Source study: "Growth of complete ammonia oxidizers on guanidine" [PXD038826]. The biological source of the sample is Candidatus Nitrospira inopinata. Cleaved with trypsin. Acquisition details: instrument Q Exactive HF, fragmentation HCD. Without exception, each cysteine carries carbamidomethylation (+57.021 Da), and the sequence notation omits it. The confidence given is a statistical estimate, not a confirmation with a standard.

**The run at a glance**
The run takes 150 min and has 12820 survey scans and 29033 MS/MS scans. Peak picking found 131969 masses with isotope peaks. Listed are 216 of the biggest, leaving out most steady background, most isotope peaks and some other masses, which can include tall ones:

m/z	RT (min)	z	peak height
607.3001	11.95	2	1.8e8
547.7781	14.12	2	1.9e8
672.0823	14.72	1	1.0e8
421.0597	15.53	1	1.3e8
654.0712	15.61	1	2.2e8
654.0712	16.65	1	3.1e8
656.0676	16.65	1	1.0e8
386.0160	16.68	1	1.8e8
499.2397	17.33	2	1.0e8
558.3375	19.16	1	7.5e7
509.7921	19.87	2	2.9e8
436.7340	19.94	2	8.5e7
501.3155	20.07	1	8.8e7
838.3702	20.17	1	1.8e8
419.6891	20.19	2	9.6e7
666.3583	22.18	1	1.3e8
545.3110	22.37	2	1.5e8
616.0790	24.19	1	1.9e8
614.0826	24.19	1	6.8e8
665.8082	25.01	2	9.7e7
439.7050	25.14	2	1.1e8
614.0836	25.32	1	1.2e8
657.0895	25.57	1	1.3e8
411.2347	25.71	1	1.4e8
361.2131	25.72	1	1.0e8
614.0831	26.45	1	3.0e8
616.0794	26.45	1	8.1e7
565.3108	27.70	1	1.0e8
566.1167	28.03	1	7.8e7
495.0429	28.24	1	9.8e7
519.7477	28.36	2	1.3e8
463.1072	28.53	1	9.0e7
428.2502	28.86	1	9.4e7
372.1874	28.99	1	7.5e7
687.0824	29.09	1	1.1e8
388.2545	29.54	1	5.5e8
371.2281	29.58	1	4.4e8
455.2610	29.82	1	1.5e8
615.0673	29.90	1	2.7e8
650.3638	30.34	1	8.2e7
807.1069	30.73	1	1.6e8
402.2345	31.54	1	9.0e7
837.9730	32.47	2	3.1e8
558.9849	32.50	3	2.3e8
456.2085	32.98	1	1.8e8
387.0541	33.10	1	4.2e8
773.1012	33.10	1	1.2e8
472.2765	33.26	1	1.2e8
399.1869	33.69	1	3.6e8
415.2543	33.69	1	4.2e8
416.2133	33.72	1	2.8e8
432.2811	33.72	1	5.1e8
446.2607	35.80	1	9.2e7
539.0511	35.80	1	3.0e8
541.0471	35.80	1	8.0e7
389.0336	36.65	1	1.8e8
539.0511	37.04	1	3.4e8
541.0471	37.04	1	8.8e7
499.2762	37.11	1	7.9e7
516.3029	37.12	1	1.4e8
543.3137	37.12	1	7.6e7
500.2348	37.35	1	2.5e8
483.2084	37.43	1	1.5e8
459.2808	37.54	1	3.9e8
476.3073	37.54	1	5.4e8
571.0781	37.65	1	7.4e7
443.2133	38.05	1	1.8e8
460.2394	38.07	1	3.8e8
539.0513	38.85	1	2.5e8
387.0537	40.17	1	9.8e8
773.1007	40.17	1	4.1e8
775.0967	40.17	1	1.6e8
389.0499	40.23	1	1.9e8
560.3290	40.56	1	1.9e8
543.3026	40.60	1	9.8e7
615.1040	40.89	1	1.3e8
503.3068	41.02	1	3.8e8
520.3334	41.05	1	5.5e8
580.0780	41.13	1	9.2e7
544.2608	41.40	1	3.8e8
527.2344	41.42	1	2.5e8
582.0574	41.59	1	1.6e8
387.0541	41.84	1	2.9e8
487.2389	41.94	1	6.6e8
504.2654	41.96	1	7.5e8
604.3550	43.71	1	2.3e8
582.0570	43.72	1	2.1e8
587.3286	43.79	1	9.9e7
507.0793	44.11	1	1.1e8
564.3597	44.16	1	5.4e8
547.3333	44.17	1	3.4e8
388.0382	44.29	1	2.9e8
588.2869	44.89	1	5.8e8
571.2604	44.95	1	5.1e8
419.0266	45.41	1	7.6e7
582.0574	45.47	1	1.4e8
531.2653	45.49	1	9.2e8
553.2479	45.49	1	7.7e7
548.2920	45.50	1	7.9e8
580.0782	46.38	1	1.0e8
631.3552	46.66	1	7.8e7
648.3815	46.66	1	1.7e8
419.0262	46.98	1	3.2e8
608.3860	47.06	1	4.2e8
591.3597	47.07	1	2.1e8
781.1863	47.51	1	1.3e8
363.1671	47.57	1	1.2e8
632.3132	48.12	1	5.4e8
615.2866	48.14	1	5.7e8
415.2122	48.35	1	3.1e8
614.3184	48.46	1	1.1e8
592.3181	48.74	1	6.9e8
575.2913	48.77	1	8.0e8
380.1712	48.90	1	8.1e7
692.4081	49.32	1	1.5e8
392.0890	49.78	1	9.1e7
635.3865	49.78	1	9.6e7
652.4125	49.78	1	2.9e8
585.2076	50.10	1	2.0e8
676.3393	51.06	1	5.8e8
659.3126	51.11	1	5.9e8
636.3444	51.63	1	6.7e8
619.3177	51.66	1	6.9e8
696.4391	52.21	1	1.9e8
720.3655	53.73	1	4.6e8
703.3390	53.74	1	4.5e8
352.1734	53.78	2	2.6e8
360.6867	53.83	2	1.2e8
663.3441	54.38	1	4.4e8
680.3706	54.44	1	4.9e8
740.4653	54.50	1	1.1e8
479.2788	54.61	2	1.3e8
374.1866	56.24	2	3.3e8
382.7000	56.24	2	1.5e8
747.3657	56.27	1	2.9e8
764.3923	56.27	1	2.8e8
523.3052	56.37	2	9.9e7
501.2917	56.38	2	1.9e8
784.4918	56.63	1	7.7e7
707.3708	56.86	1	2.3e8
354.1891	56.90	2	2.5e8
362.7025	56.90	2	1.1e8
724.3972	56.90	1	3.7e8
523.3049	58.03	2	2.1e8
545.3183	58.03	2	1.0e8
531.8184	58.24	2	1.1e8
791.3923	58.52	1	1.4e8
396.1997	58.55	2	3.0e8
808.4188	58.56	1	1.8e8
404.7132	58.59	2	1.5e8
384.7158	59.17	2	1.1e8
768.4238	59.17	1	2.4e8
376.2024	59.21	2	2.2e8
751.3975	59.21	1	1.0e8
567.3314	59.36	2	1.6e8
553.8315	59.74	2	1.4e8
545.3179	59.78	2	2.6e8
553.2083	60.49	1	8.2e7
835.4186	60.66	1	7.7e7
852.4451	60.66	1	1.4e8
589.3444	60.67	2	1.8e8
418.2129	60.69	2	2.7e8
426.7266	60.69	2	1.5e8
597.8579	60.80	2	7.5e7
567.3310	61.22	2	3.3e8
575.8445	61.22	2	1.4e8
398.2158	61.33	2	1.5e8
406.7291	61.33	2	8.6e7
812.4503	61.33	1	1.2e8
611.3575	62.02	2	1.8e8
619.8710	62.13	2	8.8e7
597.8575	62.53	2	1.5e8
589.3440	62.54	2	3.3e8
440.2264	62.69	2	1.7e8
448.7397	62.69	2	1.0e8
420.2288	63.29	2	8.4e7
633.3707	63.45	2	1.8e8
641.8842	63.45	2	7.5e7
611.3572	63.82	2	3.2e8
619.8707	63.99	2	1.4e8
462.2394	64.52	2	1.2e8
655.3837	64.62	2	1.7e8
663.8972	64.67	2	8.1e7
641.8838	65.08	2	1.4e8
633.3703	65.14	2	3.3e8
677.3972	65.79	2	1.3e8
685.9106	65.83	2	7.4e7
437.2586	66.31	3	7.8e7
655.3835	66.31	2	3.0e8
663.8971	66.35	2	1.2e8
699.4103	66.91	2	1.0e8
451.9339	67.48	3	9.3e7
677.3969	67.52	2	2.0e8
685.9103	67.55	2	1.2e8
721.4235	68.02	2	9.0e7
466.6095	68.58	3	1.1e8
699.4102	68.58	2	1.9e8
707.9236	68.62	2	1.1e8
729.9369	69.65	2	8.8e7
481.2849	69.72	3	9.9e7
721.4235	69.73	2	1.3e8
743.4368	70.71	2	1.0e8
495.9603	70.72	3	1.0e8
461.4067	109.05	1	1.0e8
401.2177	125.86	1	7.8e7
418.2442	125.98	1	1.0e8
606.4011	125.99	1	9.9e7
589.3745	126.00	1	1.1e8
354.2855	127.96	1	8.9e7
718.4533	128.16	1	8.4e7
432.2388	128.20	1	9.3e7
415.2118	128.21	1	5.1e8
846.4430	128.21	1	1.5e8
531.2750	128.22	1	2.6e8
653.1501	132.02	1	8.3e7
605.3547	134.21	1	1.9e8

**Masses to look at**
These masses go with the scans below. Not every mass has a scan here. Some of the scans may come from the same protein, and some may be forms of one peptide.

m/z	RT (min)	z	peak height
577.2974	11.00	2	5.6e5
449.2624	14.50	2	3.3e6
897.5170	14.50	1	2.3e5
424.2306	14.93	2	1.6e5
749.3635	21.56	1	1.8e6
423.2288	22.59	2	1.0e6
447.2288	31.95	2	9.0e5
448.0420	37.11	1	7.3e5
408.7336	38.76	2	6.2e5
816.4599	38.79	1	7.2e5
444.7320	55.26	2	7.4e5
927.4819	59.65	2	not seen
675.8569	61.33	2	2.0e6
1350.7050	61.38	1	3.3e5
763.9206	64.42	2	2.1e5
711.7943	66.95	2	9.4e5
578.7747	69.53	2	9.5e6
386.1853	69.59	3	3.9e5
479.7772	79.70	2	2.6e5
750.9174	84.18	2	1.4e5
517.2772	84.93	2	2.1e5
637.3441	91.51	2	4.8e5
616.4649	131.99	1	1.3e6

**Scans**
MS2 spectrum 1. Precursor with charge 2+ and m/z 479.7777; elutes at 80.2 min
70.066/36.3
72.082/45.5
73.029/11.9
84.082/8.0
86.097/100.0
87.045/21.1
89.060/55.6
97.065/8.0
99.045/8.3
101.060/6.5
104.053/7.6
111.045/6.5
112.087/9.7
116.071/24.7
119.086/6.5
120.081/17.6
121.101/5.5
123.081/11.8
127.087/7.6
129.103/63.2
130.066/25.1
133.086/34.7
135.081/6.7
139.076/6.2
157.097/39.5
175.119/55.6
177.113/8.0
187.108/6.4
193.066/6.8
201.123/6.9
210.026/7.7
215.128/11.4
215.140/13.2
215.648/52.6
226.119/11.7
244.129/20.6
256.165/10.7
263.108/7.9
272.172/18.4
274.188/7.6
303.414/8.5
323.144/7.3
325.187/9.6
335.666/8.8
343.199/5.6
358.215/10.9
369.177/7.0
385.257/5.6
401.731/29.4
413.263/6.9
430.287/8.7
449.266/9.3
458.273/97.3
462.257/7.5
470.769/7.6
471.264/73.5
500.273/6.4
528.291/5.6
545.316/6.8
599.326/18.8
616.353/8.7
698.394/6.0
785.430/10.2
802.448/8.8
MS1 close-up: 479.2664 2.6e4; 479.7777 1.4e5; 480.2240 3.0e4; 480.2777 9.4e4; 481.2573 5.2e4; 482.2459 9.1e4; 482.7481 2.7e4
Interpreted peaks: [(175.119, "y1"), (430.287, "y3"), (545.316, "y4"), (616.353, "y5"), (358.215, "y6^2"), (802.448, "y7"), (401.731, "y7^2"), (157.097, "b1"), (244.129, "b2"), (343.199, "b3"), (413.263, "y3-NH3"), (528.291, "y4-NH3"), (599.326, "y5-NH3"), (698.394, "y6-NH3"), (785.430, "y7-NH3"), (226.119, "b2-H2O"), (325.187, "b3-H2O"), (129.103, "a1"), (470.769, "prec-H2O^2"), (471.264, "prec-NH3^2"), (187.108, "internal SV"), (72.082, "immonium V"), (86.097, "immonium L/I"), (112.087, "immonium R-NH3")]
Putative peptide: (+43.01)-LSVADVRR (90%)
Protein: Proteasome subunit alpha (prcA, A0A0S4L2E2, Candidatus Nitrospira)

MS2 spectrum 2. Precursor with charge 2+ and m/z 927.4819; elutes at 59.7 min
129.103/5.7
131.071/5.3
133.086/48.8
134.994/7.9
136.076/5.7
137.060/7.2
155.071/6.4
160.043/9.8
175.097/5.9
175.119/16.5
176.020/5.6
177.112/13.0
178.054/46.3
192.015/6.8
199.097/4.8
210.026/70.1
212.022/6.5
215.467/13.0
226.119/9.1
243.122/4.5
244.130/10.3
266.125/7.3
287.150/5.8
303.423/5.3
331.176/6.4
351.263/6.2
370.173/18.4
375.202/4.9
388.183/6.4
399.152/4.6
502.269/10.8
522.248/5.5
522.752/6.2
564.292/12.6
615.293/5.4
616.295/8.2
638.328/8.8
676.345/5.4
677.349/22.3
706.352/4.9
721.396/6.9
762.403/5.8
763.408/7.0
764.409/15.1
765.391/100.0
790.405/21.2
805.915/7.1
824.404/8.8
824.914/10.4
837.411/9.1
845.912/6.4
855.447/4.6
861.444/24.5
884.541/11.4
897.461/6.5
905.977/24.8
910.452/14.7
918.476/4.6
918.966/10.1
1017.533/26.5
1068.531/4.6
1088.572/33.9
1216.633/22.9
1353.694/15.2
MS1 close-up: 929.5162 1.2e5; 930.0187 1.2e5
Interpreted peaks: [(175.119, "y1"), (790.405, "y8"), (861.444, "y9"), (1017.533, "y11"), (1088.572, "y12"), (1216.633, "y13"), (1353.694, "y14"), (677.349, "y14^2"), (762.403, "y16^2"), (805.915, "y17^2"), (855.447, "y18^2"), (244.130, "b2"), (388.183, "b4"), (638.328, "b6"), (226.119, "b2-H2O"), (370.173, "b4-H2O"), (918.476, "prec-H2O^2"), (918.966, "prec-NH3^2")]
Putative peptide: (+43.01)-TVSGIHQAGVAPTTSGTAR (80%) / something unlisted (20%)
Protein: Uncharacterized protein (NITINOP_1833, A0A0S4KUD8, Candidatus Nitrospira), if the peptide is right

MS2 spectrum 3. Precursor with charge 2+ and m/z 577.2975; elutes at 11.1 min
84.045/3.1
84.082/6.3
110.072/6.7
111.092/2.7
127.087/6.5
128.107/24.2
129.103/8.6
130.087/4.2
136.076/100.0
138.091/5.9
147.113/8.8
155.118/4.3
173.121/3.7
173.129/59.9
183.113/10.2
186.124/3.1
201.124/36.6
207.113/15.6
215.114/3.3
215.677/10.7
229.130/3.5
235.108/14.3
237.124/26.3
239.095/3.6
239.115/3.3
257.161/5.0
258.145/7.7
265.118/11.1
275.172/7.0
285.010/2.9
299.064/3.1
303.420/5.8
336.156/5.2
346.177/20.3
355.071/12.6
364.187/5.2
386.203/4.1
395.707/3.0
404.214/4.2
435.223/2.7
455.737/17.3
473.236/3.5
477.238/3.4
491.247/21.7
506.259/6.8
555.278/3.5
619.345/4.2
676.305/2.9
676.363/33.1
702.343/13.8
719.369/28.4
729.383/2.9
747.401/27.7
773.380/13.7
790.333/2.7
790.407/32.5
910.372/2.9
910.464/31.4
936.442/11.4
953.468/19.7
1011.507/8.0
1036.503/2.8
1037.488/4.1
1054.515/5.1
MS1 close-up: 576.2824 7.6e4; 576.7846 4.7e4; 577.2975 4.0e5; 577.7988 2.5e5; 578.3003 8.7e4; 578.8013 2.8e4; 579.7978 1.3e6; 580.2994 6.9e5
Interpreted peaks: [(147.113, "y1"), (275.172, "y2"), (404.214, "y3"), (491.247, "y4"), (719.369, "y6"), (790.407, "y7"), (395.707, "y7^2"), (953.468, "y8"), (477.238, "y8^2"), (1054.515, "y9"), (201.124, "b2"), (364.187, "b3"), (435.223, "b4"), (129.103, "y1-H2O"), (130.087, "y1-NH3"), (257.161, "y2-H2O"), (258.145, "y2-NH3"), (386.203, "y3-H2O"), (473.236, "y4-H2O"), (702.343, "y6-NH3"), (773.380, "y7-NH3"), (936.442, "y8-NH3"), (1036.503, "y9-H2O"), (1037.488, "y9-NH3"), (183.113, "b2-H2O"), (346.177, "b3-H2O"), (173.129, "a2"), (207.113, "internal YA-CO"), (229.130, "internal GK(+43.01)"), (235.108, "internal YA"), (237.124, "internal TY-CO"), (265.118, "internal TY"), (336.156, "internal TYA"), (84.045, "immonium E-H2O"), (84.082, "immonium K-NH3"), (136.076, "immonium Y")]
Putative peptide: VTYAGK(+43.01)SEQK (80%) / something unlisted (20%)
Protein: Rhamnogalacturonan lyase domain-containing protein (NITINOP_3350, A0A0S4L2P1, Candidatus Nitrospira), if the peptide is right

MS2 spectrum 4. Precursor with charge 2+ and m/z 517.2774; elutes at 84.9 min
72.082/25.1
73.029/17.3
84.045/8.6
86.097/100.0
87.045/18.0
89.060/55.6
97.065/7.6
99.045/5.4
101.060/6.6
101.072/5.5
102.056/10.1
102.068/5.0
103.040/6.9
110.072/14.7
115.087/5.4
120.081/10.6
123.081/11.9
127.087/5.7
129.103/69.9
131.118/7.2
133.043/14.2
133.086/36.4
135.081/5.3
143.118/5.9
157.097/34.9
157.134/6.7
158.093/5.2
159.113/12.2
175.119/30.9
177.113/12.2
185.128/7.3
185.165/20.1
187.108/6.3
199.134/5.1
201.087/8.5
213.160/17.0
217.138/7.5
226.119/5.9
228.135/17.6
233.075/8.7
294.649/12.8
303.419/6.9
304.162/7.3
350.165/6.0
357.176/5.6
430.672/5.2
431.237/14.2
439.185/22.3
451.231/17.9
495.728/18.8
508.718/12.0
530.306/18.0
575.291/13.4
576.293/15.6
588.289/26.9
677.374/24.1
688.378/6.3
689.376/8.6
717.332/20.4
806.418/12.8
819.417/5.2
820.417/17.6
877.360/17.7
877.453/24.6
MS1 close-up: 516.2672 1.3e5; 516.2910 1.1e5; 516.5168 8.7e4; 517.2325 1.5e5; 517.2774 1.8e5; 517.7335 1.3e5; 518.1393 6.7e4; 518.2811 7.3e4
Interpreted peaks: [(175.119, "y1"), (431.237, "y4"), (530.306, "y5"), (677.374, "y6"), (806.418, "y7"), (877.453, "y8"), (157.097, "b1"), (228.135, "b2"), (357.176, "b3"), (158.093, "y1-NH3"), (129.103, "a1"), (72.082, "immonium V"), (84.045, "immonium E-H2O"), (86.097, "immonium L/I"), (102.056, "immonium E"), (120.081, "immonium F")]
Putative peptide: (+43.01)-IAEFVNAAR (85%) / something unlisted (15%)
Protein: Uncharacterized protein (NITINOP_1833, A0A0S4KUD8, Candidatus Nitrospira)

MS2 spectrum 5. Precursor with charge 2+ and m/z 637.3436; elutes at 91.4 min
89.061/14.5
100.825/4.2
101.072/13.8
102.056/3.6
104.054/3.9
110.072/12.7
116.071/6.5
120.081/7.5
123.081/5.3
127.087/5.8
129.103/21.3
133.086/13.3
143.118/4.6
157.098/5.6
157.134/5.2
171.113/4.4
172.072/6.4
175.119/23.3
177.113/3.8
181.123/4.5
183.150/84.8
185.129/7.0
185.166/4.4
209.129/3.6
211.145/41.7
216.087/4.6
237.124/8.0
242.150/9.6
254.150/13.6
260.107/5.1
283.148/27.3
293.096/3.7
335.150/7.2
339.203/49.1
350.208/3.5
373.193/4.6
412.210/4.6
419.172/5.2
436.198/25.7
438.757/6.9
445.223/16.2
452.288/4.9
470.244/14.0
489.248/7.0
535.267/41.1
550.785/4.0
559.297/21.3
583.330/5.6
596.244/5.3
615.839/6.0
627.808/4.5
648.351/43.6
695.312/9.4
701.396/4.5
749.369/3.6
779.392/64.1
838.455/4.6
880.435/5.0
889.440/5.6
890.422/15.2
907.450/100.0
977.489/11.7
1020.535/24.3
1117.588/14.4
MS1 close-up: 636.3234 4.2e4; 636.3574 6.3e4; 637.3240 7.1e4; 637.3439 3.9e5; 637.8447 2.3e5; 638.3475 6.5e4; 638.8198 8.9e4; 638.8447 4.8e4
Interpreted peaks: [(175.119, "y1"), (335.150, "y2"), (436.198, "y3"), (535.267, "y4"), (648.351, "y5"), (779.392, "y6"), (907.450, "y7"), (1020.535, "y8"), (1117.588, "y9"), (559.297, "y9^2"), (157.098, "b1"), (254.150, "b2"), (419.172, "y3-NH3"), (889.440, "y7-H2O"), (890.422, "y7-NH3"), (445.223, "y7-H2O^2"), (550.785, "y9-NH3^2"), (129.103, "a1"), (183.150, "internal PI-CO"), (211.145, "internal PI"), (242.150, "internal IQ"), (260.107, "internal QM"), (339.203, "internal PIQ"), (373.193, "internal IQM"), (470.244, "internal PIQM"), (583.330, "internal PIQMI"), (101.072, "immonium Q"), (104.054, "immonium M")]
Putative peptide: (+43.01)-LPIQMIVTCR (85%) / something unlisted (15%)
Protein: Pyruvate:ferredoxin oxidoreductase, alpha subunit (porA, A0A0S4KTI0, Candidatus Nitrospira)

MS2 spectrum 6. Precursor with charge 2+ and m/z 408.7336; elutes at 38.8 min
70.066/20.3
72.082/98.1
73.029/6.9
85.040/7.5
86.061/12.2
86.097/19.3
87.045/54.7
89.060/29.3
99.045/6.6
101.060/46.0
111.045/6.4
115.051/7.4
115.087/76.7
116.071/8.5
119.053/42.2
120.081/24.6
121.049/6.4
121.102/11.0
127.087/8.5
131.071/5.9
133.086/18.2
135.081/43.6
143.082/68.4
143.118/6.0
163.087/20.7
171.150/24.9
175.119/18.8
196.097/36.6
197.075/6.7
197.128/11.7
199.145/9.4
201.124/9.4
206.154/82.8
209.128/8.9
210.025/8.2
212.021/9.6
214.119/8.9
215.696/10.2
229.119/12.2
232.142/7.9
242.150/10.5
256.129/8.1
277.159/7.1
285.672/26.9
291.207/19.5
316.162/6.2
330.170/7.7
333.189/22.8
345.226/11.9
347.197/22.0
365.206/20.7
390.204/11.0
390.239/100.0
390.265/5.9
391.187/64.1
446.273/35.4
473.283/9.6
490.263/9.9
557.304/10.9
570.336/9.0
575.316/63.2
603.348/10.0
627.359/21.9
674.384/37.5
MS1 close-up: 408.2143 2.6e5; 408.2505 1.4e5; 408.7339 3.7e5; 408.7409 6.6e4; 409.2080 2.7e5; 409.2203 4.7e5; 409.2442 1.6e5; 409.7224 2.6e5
Interpreted peaks: [(175.119, "y1"), (232.142, "y2"), (333.189, "y3"), (446.273, "y4"), (575.316, "y5"), (674.384, "y6"), (143.082, "b1"), (242.150, "b2"), (316.162, "y3-NH3"), (557.304, "y5-H2O"), (115.087, "a1"), (72.082, "immonium V"), (86.097, "immonium L/I")]
Putative peptide: (+43.01)-VVEITGR (90%)
Protein: Transcription elongation factor GreA (greA, A0A0S4KWS3, Candidatus Nitrospira)

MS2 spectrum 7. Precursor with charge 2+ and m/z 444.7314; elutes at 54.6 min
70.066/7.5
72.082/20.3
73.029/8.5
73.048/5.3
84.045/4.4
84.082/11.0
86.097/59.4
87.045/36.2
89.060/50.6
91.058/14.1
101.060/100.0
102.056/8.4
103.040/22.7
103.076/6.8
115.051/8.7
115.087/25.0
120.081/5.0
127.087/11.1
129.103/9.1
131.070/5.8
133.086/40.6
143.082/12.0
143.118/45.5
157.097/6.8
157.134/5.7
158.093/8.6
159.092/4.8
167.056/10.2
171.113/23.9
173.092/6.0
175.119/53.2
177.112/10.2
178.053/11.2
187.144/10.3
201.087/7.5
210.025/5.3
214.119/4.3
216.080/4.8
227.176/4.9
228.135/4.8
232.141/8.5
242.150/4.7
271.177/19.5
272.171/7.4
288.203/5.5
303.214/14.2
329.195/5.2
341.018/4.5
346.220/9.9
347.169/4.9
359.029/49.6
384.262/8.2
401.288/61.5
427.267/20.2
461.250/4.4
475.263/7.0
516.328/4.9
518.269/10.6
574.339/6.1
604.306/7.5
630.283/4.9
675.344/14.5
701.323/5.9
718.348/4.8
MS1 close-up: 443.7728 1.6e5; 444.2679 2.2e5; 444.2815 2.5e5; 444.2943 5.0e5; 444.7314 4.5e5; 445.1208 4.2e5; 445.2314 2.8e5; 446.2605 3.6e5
Interpreted peaks: [(175.119, "y1"), (346.220, "y2"), (461.250, "y3"), (518.269, "y4"), (718.348, "y6"), (171.113, "b2"), (242.150, "b3"), (158.093, "y1-NH3"), (329.195, "y2-NH3"), (630.283, "y5-NH3"), (701.323, "y6-NH3"), (143.118, "a2"), (84.045, "immonium E-H2O"), (86.097, "immonium L/I"), (102.056, "immonium E")]
Putative peptide: GLAEGDK(+43.01)R (90%)
Protein: Rhamnogalacturonan lyase domain-containing protein (NITINOP_3350, A0A0S4L2P1, Candidatus Nitrospira)

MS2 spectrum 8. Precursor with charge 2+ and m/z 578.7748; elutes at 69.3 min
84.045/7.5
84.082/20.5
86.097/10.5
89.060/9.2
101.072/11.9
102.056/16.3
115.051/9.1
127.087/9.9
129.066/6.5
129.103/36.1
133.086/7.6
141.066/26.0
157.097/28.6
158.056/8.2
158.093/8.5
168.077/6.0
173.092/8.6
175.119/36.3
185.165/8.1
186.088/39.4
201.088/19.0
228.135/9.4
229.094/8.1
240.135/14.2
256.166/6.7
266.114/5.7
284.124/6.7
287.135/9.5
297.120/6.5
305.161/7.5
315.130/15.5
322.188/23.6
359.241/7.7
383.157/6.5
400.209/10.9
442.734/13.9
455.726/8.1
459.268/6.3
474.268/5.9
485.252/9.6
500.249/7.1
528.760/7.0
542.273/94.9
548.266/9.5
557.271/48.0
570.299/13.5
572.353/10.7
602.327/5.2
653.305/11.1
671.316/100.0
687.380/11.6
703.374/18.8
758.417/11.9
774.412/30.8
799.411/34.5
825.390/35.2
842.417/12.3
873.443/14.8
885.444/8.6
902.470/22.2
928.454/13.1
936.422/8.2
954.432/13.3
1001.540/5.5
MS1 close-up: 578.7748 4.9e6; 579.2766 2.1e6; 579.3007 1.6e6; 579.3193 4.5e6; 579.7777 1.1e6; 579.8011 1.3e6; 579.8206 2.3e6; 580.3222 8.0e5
Interpreted peaks: [(175.119, "y1"), (322.188, "y2"), (485.252, "y3"), (542.273, "y4"), (671.316, "y5"), (799.411, "y6"), (400.209, "y6^2"), (928.454, "y7"), (500.249, "y8^2"), (528.760, "y9^2"), (158.056, "b2"), (229.094, "b3"), (158.093, "y1-NH3"), (305.161, "y2-NH3"), (653.305, "y5-H2O"), (455.726, "y7-H2O^2"), (84.045, "immonium E-H2O"), (84.082, "immonium K-NH3"), (102.056, "immonium E")]
Putative peptide: (+43.01)-GGAEKEGYFR (85%) / something unlisted (15%)
Protein: Rhamnogalacturonan lyase domain-containing protein (NITINOP_3350, A0A0S4L2P1, Candidatus Nitrospira)

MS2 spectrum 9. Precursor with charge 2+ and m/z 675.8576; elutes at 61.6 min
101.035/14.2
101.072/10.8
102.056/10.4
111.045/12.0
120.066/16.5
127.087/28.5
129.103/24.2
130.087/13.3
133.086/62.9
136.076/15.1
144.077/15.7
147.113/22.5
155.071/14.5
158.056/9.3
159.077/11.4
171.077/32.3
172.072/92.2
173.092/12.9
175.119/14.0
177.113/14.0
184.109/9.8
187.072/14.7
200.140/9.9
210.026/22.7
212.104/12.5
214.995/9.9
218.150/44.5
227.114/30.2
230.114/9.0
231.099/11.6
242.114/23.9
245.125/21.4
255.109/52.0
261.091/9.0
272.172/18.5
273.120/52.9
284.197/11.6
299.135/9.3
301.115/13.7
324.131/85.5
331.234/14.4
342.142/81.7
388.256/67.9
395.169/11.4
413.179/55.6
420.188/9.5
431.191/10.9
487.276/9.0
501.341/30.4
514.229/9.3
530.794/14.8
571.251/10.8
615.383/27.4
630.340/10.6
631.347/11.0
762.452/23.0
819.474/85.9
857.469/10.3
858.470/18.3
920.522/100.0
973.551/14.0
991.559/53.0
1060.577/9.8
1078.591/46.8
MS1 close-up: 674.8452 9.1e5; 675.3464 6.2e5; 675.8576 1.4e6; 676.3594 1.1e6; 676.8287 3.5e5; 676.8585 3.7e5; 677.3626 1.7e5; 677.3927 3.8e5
Interpreted peaks: [(147.113, "y1"), (218.150, "y2"), (331.234, "y3"), (388.256, "y4"), (501.341, "y5"), (615.383, "y6"), (762.452, "y7"), (819.474, "y8"), (920.522, "y9"), (991.559, "y10"), (1078.591, "y11"), (101.035, "b1"), (172.072, "b2"), (273.120, "b3"), (431.191, "b5"), (129.103, "y1-H2O"), (130.087, "y1-NH3"), (200.140, "y2-H2O"), (973.551, "y10-H2O"), (487.276, "y10-H2O^2"), (1060.577, "y11-H2O"), (530.794, "y11-H2O^2"), (255.109, "b3-H2O"), (342.142, "b4-H2O"), (413.179, "b5-H2O"), (514.229, "b6-H2O"), (571.251, "b7-H2O"), (144.077, "a2"), (245.125, "a3"), (159.077, "internal SA"), (173.092, "internal AT"), (212.104, "internal ATG-H2O"), (230.114, "internal ATG"), (284.197, "internal IGL"), (420.188, "internal TGFN")]
Putative peptide: (+43.01)-GATSATGFNIGLAK (90%)
Protein: Rhamnogalacturonan lyase domain-containing protein (NITINOP_3350, A0A0S4L2P1, Candidatus Nitrospira)

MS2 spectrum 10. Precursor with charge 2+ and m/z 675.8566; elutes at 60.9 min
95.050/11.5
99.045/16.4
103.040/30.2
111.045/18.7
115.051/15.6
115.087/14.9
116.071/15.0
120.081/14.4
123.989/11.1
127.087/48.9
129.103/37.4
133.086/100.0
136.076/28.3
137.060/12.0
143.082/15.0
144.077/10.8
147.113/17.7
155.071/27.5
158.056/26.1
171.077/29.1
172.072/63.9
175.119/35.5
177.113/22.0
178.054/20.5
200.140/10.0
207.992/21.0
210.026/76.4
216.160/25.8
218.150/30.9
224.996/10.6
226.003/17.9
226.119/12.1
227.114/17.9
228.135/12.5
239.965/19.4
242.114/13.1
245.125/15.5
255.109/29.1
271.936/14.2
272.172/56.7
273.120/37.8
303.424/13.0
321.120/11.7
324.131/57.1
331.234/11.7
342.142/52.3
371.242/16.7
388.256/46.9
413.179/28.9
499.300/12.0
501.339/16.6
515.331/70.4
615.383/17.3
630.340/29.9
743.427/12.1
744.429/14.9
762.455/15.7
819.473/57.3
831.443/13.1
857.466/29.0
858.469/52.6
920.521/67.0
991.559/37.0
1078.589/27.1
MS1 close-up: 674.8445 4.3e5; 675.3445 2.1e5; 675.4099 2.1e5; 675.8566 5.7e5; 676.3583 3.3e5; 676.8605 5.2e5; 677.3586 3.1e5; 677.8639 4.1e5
The same precursor as scan 9. The peaks in common include that scan's y4, y5, y6, y7, y8, y9, y10 and y11.
Interpreted peaks: [(147.113, "y1"), (218.150, "y2"), (331.234, "y3"), (388.256, "y4"), (501.339, "y5"), (615.383, "y6"), (762.455, "y7"), (819.473, "y8"), (920.521, "y9"), (991.559, "y10"), (1078.589, "y11"), (172.072, "b2"), (273.120, "b3"), (129.103, "y1-H2O"), (200.140, "y2-H2O"), (255.109, "b3-H2O"), (342.142, "b4-H2O"), (413.179, "b5-H2O"), (144.077, "a2"), (245.125, "a3"), (120.081, "immonium F")]
Putative peptide: (+43.01)-GATSATGFNIGLAK (85%) / something unlisted (15%)
Protein: Rhamnogalacturonan lyase domain-containing protein (NITINOP_3350, A0A0S4L2P1, Candidatus Nitrospira)

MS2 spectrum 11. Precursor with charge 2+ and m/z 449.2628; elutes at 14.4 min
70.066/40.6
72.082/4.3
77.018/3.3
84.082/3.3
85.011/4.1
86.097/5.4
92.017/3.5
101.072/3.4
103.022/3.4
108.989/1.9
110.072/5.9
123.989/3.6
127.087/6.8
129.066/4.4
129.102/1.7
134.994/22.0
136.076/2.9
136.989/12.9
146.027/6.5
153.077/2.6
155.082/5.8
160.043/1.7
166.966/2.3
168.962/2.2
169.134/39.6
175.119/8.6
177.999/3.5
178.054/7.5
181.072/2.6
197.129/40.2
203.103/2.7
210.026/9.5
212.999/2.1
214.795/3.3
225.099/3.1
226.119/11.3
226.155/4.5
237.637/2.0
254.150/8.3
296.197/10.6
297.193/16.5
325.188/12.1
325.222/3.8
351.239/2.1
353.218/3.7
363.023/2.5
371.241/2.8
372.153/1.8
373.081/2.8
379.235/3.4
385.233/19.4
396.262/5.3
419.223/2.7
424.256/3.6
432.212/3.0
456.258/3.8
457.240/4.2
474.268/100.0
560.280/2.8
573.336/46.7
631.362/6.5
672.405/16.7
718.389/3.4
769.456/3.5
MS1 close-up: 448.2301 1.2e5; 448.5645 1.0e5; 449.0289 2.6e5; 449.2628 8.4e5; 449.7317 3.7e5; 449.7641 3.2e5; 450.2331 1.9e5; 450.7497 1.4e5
Interpreted peaks: [(175.119, "y1"), (474.268, "y4"), (237.637, "y4^2"), (573.336, "y5"), (672.405, "y6"), (769.456, "y7"), (385.233, "y7^2"), (129.066, "b2"), (226.119, "b3"), (325.188, "b4"), (424.256, "b5"), (456.258, "y4-H2O"), (457.240, "y4-NH3"), (101.072, "a2"), (297.193, "a4"), (396.262, "a5"), (127.087, "internal GP-CO"), (155.082, "internal GP"), (169.134, "internal PV-CO"), (197.129, "internal PV"), (203.103, "internal TT"), (254.150, "internal GPV"), (296.197, "internal PVV"), (353.218, "internal GPVV"), (70.066, "immonium P"), (72.082, "immonium V")]
Putative peptide: AGPVVPTTR (98%)
Protein: Outer membrane protein assembly factor BamA (NITINOP_3137, A0A0S4KXM9, Candidatus Nitrospira)

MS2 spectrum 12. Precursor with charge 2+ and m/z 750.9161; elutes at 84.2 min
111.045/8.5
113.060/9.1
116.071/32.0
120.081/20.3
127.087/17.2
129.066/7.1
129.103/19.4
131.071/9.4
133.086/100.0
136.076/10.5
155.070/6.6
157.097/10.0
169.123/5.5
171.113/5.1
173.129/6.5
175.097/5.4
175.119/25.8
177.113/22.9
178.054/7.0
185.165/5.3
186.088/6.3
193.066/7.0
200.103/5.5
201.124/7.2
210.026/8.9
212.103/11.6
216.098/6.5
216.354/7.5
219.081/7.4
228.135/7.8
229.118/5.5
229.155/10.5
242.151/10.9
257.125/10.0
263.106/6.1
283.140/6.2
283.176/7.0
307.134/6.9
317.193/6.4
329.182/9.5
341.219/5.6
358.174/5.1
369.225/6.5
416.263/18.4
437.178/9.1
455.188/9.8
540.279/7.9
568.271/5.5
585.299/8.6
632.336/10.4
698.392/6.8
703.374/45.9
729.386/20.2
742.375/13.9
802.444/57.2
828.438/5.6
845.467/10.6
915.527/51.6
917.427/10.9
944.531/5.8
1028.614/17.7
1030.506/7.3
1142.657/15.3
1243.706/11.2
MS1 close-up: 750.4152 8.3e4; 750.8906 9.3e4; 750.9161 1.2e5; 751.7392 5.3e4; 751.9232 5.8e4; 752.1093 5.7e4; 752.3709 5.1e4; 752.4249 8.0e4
Interpreted peaks: [(175.119, "y1"), (317.193, "y3"), (416.263, "y4"), (632.336, "y6"), (703.374, "y7"), (802.444, "y8"), (915.527, "y9"), (1028.614, "y10"), (1142.657, "y11"), (1243.706, "y12"), (129.066, "b2"), (257.125, "b3"), (358.174, "b4"), (585.299, "b6"), (698.392, "b7"), (455.188, "b5-NH3"), (568.271, "b6-NH3"), (242.151, "internal VAA"), (329.182, "internal TNL"), (341.219, "internal NLL")]
Putative peptide: AGQTNLLVATDVAAR at M+1 (99%)
Protein: DEAD-box ATP-dependent RNA helicase RhpA (deaD, A0A0S4KNF9, Candidatus Nitrospira)

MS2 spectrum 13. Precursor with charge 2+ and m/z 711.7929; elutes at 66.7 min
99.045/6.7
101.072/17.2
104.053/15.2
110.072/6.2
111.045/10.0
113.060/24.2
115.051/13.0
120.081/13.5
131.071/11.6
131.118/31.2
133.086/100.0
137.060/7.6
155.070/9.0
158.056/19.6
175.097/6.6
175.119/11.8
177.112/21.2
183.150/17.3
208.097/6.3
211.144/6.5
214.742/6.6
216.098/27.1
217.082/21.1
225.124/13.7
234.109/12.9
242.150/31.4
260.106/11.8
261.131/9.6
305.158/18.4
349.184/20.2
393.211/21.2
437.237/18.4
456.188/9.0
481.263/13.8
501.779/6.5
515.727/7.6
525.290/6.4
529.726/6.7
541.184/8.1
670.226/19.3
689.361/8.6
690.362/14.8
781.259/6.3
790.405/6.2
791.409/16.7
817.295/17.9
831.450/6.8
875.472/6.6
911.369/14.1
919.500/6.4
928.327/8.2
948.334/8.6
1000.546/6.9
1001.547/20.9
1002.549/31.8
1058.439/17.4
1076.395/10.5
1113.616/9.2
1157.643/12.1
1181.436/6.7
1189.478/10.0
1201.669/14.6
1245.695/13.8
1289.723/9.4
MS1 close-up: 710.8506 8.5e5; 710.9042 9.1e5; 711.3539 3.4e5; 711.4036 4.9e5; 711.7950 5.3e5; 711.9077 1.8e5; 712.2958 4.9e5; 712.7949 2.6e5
Interpreted peaks: [(234.109, "y2"), (1181.436, "y9"), (242.150, "b2"), (911.369, "b7"), (456.188, "b7^2"), (1058.439, "b8"), (529.726, "b8^2"), (1189.478, "b9"), (216.098, "y2-H2O"), (217.082, "y2-NH3"), (225.124, "b2-NH3"), (541.184, "internal CDQH"), (101.072, "immonium Q"), (104.053, "immonium M"), (110.072, "immonium H"), (120.081, "immonium F")]
Putative peptide: LQCDQHEFMQS (55%) / something unlisted (45%)
Protein: Rhamnogalacturonan lyase domain-containing protein (NITINOP_3350, A0A0S4L2P1, Candidatus Nitrospira), if the peptide is right

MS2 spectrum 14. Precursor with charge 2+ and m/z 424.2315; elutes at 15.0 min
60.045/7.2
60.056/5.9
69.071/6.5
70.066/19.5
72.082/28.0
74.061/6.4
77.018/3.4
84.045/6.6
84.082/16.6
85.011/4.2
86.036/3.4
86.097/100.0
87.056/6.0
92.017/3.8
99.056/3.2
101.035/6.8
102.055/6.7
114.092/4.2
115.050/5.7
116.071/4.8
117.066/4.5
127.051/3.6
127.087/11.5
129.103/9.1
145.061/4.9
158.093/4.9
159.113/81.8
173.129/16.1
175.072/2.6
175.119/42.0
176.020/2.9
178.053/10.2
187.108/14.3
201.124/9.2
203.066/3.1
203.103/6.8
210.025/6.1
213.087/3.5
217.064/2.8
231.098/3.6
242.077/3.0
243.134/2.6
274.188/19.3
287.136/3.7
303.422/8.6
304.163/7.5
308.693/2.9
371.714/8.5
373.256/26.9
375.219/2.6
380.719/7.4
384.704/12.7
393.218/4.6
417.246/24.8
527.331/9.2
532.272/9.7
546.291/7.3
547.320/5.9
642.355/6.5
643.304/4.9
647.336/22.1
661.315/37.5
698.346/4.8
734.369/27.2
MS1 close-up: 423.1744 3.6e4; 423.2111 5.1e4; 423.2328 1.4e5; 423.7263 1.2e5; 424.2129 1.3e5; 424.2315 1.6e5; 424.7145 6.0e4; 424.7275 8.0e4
Interpreted peaks: [(175.119, "y1"), (304.163, "y2"), (417.246, "y3"), (546.291, "y4"), (647.336, "y5"), (734.369, "y6"), (201.124, "b2"), (158.093, "y1-NH3"), (287.136, "y2-NH3"), (173.129, "a2"), (60.045, "immonium S"), (74.061, "immonium T"), (84.045, "immonium E-H2O"), (86.097, "immonium L/I"), (102.055, "immonium E")]
Putative peptide: ISTELER (99%)
Protein: Phosphate-specific transport system accessory protein PhoU (phoU, A0A0S4KSL3, Candidatus Nitrospira)

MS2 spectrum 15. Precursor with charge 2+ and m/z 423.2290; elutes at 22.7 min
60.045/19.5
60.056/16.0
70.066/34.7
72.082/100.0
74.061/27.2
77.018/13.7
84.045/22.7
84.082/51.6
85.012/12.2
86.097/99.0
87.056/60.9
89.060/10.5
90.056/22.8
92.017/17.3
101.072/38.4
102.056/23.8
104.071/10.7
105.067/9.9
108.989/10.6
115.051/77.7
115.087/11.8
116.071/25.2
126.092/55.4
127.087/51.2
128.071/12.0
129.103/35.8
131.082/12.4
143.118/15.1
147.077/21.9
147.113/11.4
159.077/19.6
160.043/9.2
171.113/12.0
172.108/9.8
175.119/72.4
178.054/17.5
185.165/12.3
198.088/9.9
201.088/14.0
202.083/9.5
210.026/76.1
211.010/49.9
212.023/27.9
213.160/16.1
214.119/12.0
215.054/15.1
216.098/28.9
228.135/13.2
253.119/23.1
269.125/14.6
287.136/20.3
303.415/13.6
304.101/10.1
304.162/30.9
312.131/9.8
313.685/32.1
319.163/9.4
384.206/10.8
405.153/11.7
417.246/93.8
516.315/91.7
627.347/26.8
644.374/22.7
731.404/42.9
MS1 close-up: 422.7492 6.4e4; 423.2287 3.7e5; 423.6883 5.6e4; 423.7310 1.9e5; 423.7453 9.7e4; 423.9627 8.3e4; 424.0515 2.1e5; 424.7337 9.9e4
Interpreted peaks: [(175.119, "y1"), (304.162, "y2"), (417.246, "y3"), (516.315, "y4"), (644.374, "y5"), (731.404, "y6"), (115.051, "b1"), (202.083, "b2"), (287.136, "y2-NH3"), (627.347, "y5-NH3"), (313.685, "y5-H2O^2"), (312.131, "b3-H2O"), (87.056, "a1"), (185.165, "internal VI-CO"), (198.088, "internal SQ-H2O"), (213.160, "internal VI"), (216.098, "internal SQ"), (228.135, "internal QV"), (60.045, "immonium S"), (72.082, "immonium V"), (84.045, "immonium E-H2O"), (86.097, "immonium L/I"), (101.072, "immonium Q"), (102.056, "immonium E")]
Putative peptide: (+43.01)-ASQVIER (90%)
Protein: Phosphate-specific transport system accessory protein PhoU (phoU, A0A0S4KSL3, Candidatus Nitrospira)

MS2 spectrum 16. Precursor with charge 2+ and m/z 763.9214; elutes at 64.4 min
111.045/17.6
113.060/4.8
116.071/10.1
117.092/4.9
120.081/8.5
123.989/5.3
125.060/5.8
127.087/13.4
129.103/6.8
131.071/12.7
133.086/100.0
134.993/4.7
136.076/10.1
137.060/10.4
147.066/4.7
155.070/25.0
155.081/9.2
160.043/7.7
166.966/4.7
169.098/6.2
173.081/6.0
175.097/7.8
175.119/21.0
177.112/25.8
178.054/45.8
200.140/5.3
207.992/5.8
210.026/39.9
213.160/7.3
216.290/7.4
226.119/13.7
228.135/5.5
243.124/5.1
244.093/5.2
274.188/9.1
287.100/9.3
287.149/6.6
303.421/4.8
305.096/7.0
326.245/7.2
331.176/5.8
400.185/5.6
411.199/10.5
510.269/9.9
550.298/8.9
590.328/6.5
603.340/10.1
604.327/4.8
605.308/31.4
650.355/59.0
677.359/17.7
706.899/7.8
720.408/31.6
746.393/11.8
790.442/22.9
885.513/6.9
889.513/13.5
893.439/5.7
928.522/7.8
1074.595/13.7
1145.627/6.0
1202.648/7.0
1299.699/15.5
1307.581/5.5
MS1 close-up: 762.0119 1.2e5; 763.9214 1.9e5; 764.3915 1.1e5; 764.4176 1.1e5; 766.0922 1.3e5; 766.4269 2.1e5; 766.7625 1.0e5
Interpreted peaks: [(175.119, "y1"), (274.188, "y2"), (590.328, "y6"), (677.359, "y7"), (790.442, "y8"), (889.513, "y9"), (1074.595, "y11"), (1145.627, "y12"), (1202.648, "y13"), (1299.699, "y14"), (650.355, "y14^2"), (706.899, "y15^2"), (228.135, "b2"), (510.269, "b6"), (200.140, "a2"), (226.119, "internal PGA"), (411.199, "internal PGAGQ")]
Putative peptide: (+43.01)-ALPGAGQVLSASGTVR (85%) / something unlisted (15%)
Protein: Uncharacterized protein (NITINOP_1833, A0A0S4KUD8, Candidatus Nitrospira)

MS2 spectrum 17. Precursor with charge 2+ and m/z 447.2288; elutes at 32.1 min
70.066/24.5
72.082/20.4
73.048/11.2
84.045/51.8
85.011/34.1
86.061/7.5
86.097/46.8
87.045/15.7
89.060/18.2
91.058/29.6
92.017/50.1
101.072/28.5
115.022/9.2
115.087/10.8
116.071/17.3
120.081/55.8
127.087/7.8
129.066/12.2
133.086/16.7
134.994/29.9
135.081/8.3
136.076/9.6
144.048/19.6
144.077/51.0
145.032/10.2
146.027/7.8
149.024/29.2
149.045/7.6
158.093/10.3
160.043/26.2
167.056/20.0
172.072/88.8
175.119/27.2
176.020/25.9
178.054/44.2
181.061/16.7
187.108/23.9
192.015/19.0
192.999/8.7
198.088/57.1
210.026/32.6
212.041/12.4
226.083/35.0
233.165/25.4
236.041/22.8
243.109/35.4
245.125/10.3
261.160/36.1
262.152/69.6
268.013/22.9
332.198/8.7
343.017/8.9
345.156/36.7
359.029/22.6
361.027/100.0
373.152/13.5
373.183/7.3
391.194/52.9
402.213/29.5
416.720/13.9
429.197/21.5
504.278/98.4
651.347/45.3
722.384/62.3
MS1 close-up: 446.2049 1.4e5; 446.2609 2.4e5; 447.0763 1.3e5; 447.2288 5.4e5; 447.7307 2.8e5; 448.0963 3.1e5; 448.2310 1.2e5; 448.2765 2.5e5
Interpreted peaks: [(175.119, "y1"), (262.152, "y2"), (391.194, "y3"), (504.278, "y4"), (651.347, "y5"), (722.384, "y6"), (172.072, "b1"), (243.109, "b2"), (158.093, "y1-NH3"), (245.125, "y2-NH3"), (373.183, "y3-H2O"), (226.083, "b2-NH3"), (373.152, "b3-NH3"), (144.077, "a1"), (332.198, "internal AFI"), (84.045, "immonium E-H2O"), (86.097, "immonium L/I"), (101.072, "immonium Q"), (120.081, "immonium F")]
Putative peptide: (+43.01)-QAFIESR (90%)
Protein: Transcription elongation factor GreA (greA, A0A0S4KWS3, Candidatus Nitrospira)

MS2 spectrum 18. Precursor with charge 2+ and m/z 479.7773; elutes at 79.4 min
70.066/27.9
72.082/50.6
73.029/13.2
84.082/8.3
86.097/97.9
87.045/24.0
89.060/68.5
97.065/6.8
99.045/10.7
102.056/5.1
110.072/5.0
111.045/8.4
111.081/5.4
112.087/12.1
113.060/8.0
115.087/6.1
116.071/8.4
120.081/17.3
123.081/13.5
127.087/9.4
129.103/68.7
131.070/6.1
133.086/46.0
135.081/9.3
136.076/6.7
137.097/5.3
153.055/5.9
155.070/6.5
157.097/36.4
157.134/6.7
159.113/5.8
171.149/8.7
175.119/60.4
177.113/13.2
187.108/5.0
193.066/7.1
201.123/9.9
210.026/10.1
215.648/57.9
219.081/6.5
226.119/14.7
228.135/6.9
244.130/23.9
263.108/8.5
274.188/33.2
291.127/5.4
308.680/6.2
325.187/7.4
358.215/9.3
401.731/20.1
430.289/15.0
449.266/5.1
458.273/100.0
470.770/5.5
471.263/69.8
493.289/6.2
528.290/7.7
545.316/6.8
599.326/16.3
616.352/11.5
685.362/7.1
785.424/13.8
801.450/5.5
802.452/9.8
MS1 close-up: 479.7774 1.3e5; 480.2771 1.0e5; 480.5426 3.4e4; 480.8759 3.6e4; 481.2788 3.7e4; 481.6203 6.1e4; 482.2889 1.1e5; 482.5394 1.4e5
Same precursor as scan 1. The peaks in common include scan 1's b2, y1, y3, y4, y5, y6^2, y7 and y7^2.
Interpreted peaks: [(175.119, "y1"), (430.289, "y3"), (545.316, "y4"), (616.352, "y5"), (308.680, "y5^2"), (358.215, "y6^2"), (802.452, "y7"), (401.731, "y7^2"), (157.097, "b1"), (244.130, "b2"), (528.290, "y4-NH3"), (599.326, "y5-NH3"), (785.424, "y7-NH3"), (226.119, "b2-H2O"), (325.187, "b3-H2O"), (129.103, "a1"), (470.770, "prec-H2O^2"), (471.263, "prec-NH3^2"), (159.113, "internal SV-CO"), (187.108, "internal SV"), (72.082, "immonium V"), (86.097, "immonium L/I"), (112.087, "immonium R-NH3")]
Putative peptide: (+43.01)-LSVADVRR (85%) / (+43.01)-LSVADRVR (5%)
Protein: Proteasome subunit alpha (prcA, A0A0S4L2E2, Candidatus Nitrospira)

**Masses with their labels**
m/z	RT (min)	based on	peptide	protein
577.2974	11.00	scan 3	VTYAGK(+43.01)SEQK (uncertain)	Rhamnogalacturonan lyase domain-containing protein (A0A0S4L2P1), if the peptide is right
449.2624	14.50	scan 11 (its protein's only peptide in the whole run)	AGPVVPTTR	Outer membrane protein assembly factor BamA (A0A0S4KXM9) (rests on one peptide)
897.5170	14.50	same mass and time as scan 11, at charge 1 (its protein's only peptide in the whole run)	AGPVVPTTR	Outer membrane protein assembly factor BamA (A0A0S4KXM9) (rests on one peptide)
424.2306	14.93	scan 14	ISTELER	phoU
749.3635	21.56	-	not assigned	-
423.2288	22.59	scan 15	(+43.01)-ASQVIER	phoU
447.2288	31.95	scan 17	(+43.01)-QAFIESR	greA
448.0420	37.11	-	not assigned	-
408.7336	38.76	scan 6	(+43.01)-VVEITGR	greA
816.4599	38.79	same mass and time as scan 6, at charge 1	(+43.01)-VVEITGR	greA
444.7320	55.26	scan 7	GLAEGDK(+43.01)R	Rhamnogalacturonan lyase domain-containing protein (A0A0S4L2P1)
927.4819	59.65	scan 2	(+43.01)-TVSGIHQAGVAPTTSGTAR (uncertain)	Uncharacterized protein (A0A0S4KUD8), if the peptide is right
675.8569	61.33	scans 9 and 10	(+43.01)-GATSATGFNIGLAK	Rhamnogalacturonan lyase domain-containing protein (A0A0S4L2P1)
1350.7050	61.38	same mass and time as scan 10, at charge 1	(+43.01)-GATSATGFNIGLAK	Rhamnogalacturonan lyase domain-containing protein (A0A0S4L2P1)
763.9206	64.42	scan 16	(+43.01)-ALPGAGQVLSASGTVR	Uncharacterized protein (A0A0S4KUD8)
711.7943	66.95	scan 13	LQCDQHEFMQS (uncertain)	Rhamnogalacturonan lyase domain-containing protein (A0A0S4L2P1), if the peptide is right
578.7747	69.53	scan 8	(+43.01)-GGAEKEGYFR	Rhamnogalacturonan lyase domain-containing protein (A0A0S4L2P1)
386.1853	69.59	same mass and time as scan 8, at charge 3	(+43.01)-GGAEKEGYFR	Rhamnogalacturonan lyase domain-containing protein (A0A0S4L2P1)
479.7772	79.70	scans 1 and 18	(+43.01)-LSVADVRR	prcA
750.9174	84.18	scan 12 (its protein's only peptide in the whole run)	AGQTNLLVATDVAAR at M+1	deaD (rests on one peptide)
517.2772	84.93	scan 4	(+43.01)-IAEFVNAAR	Uncharacterized protein (A0A0S4KUD8)
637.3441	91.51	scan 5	(+43.01)-LPIQMIVTCR	porA
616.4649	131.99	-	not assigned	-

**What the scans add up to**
- Scans 4 and 16: 2 peptides of Uncharacterized protein (NITINOP_1833, A0A0S4KUD8, Candidatus Nitrospira). These scans cover residues 28-36 and 137-152 of its 1094 residues. Scan 2 may belong here too.
- Scans 6 and 17: 2 peptides of Transcription elongation factor GreA (greA, A0A0S4KWS3, Candidatus Nitrospira). These scans cover residues 54-60 and 73-79 of its 158 residues.
- Scans 7, 8, 9 and 10: 3 peptides of Rhamnogalacturonan lyase domain-containing protein (NITINOP_3350, A0A0S4L2P1, Candidatus Nitrospira). These scans cover residues 62-69, 155-168 and 181-190 of its 264 residues. Scans 3 and 13 may belong here too.
- Scans 14 and 15: 2 peptides of Phosphate-specific transport system accessory protein PhoU (phoU, A0A0S4KSL3, Candidatus Nitrospira). These scans cover residues 43-49 and 87-93 of its 223 residues.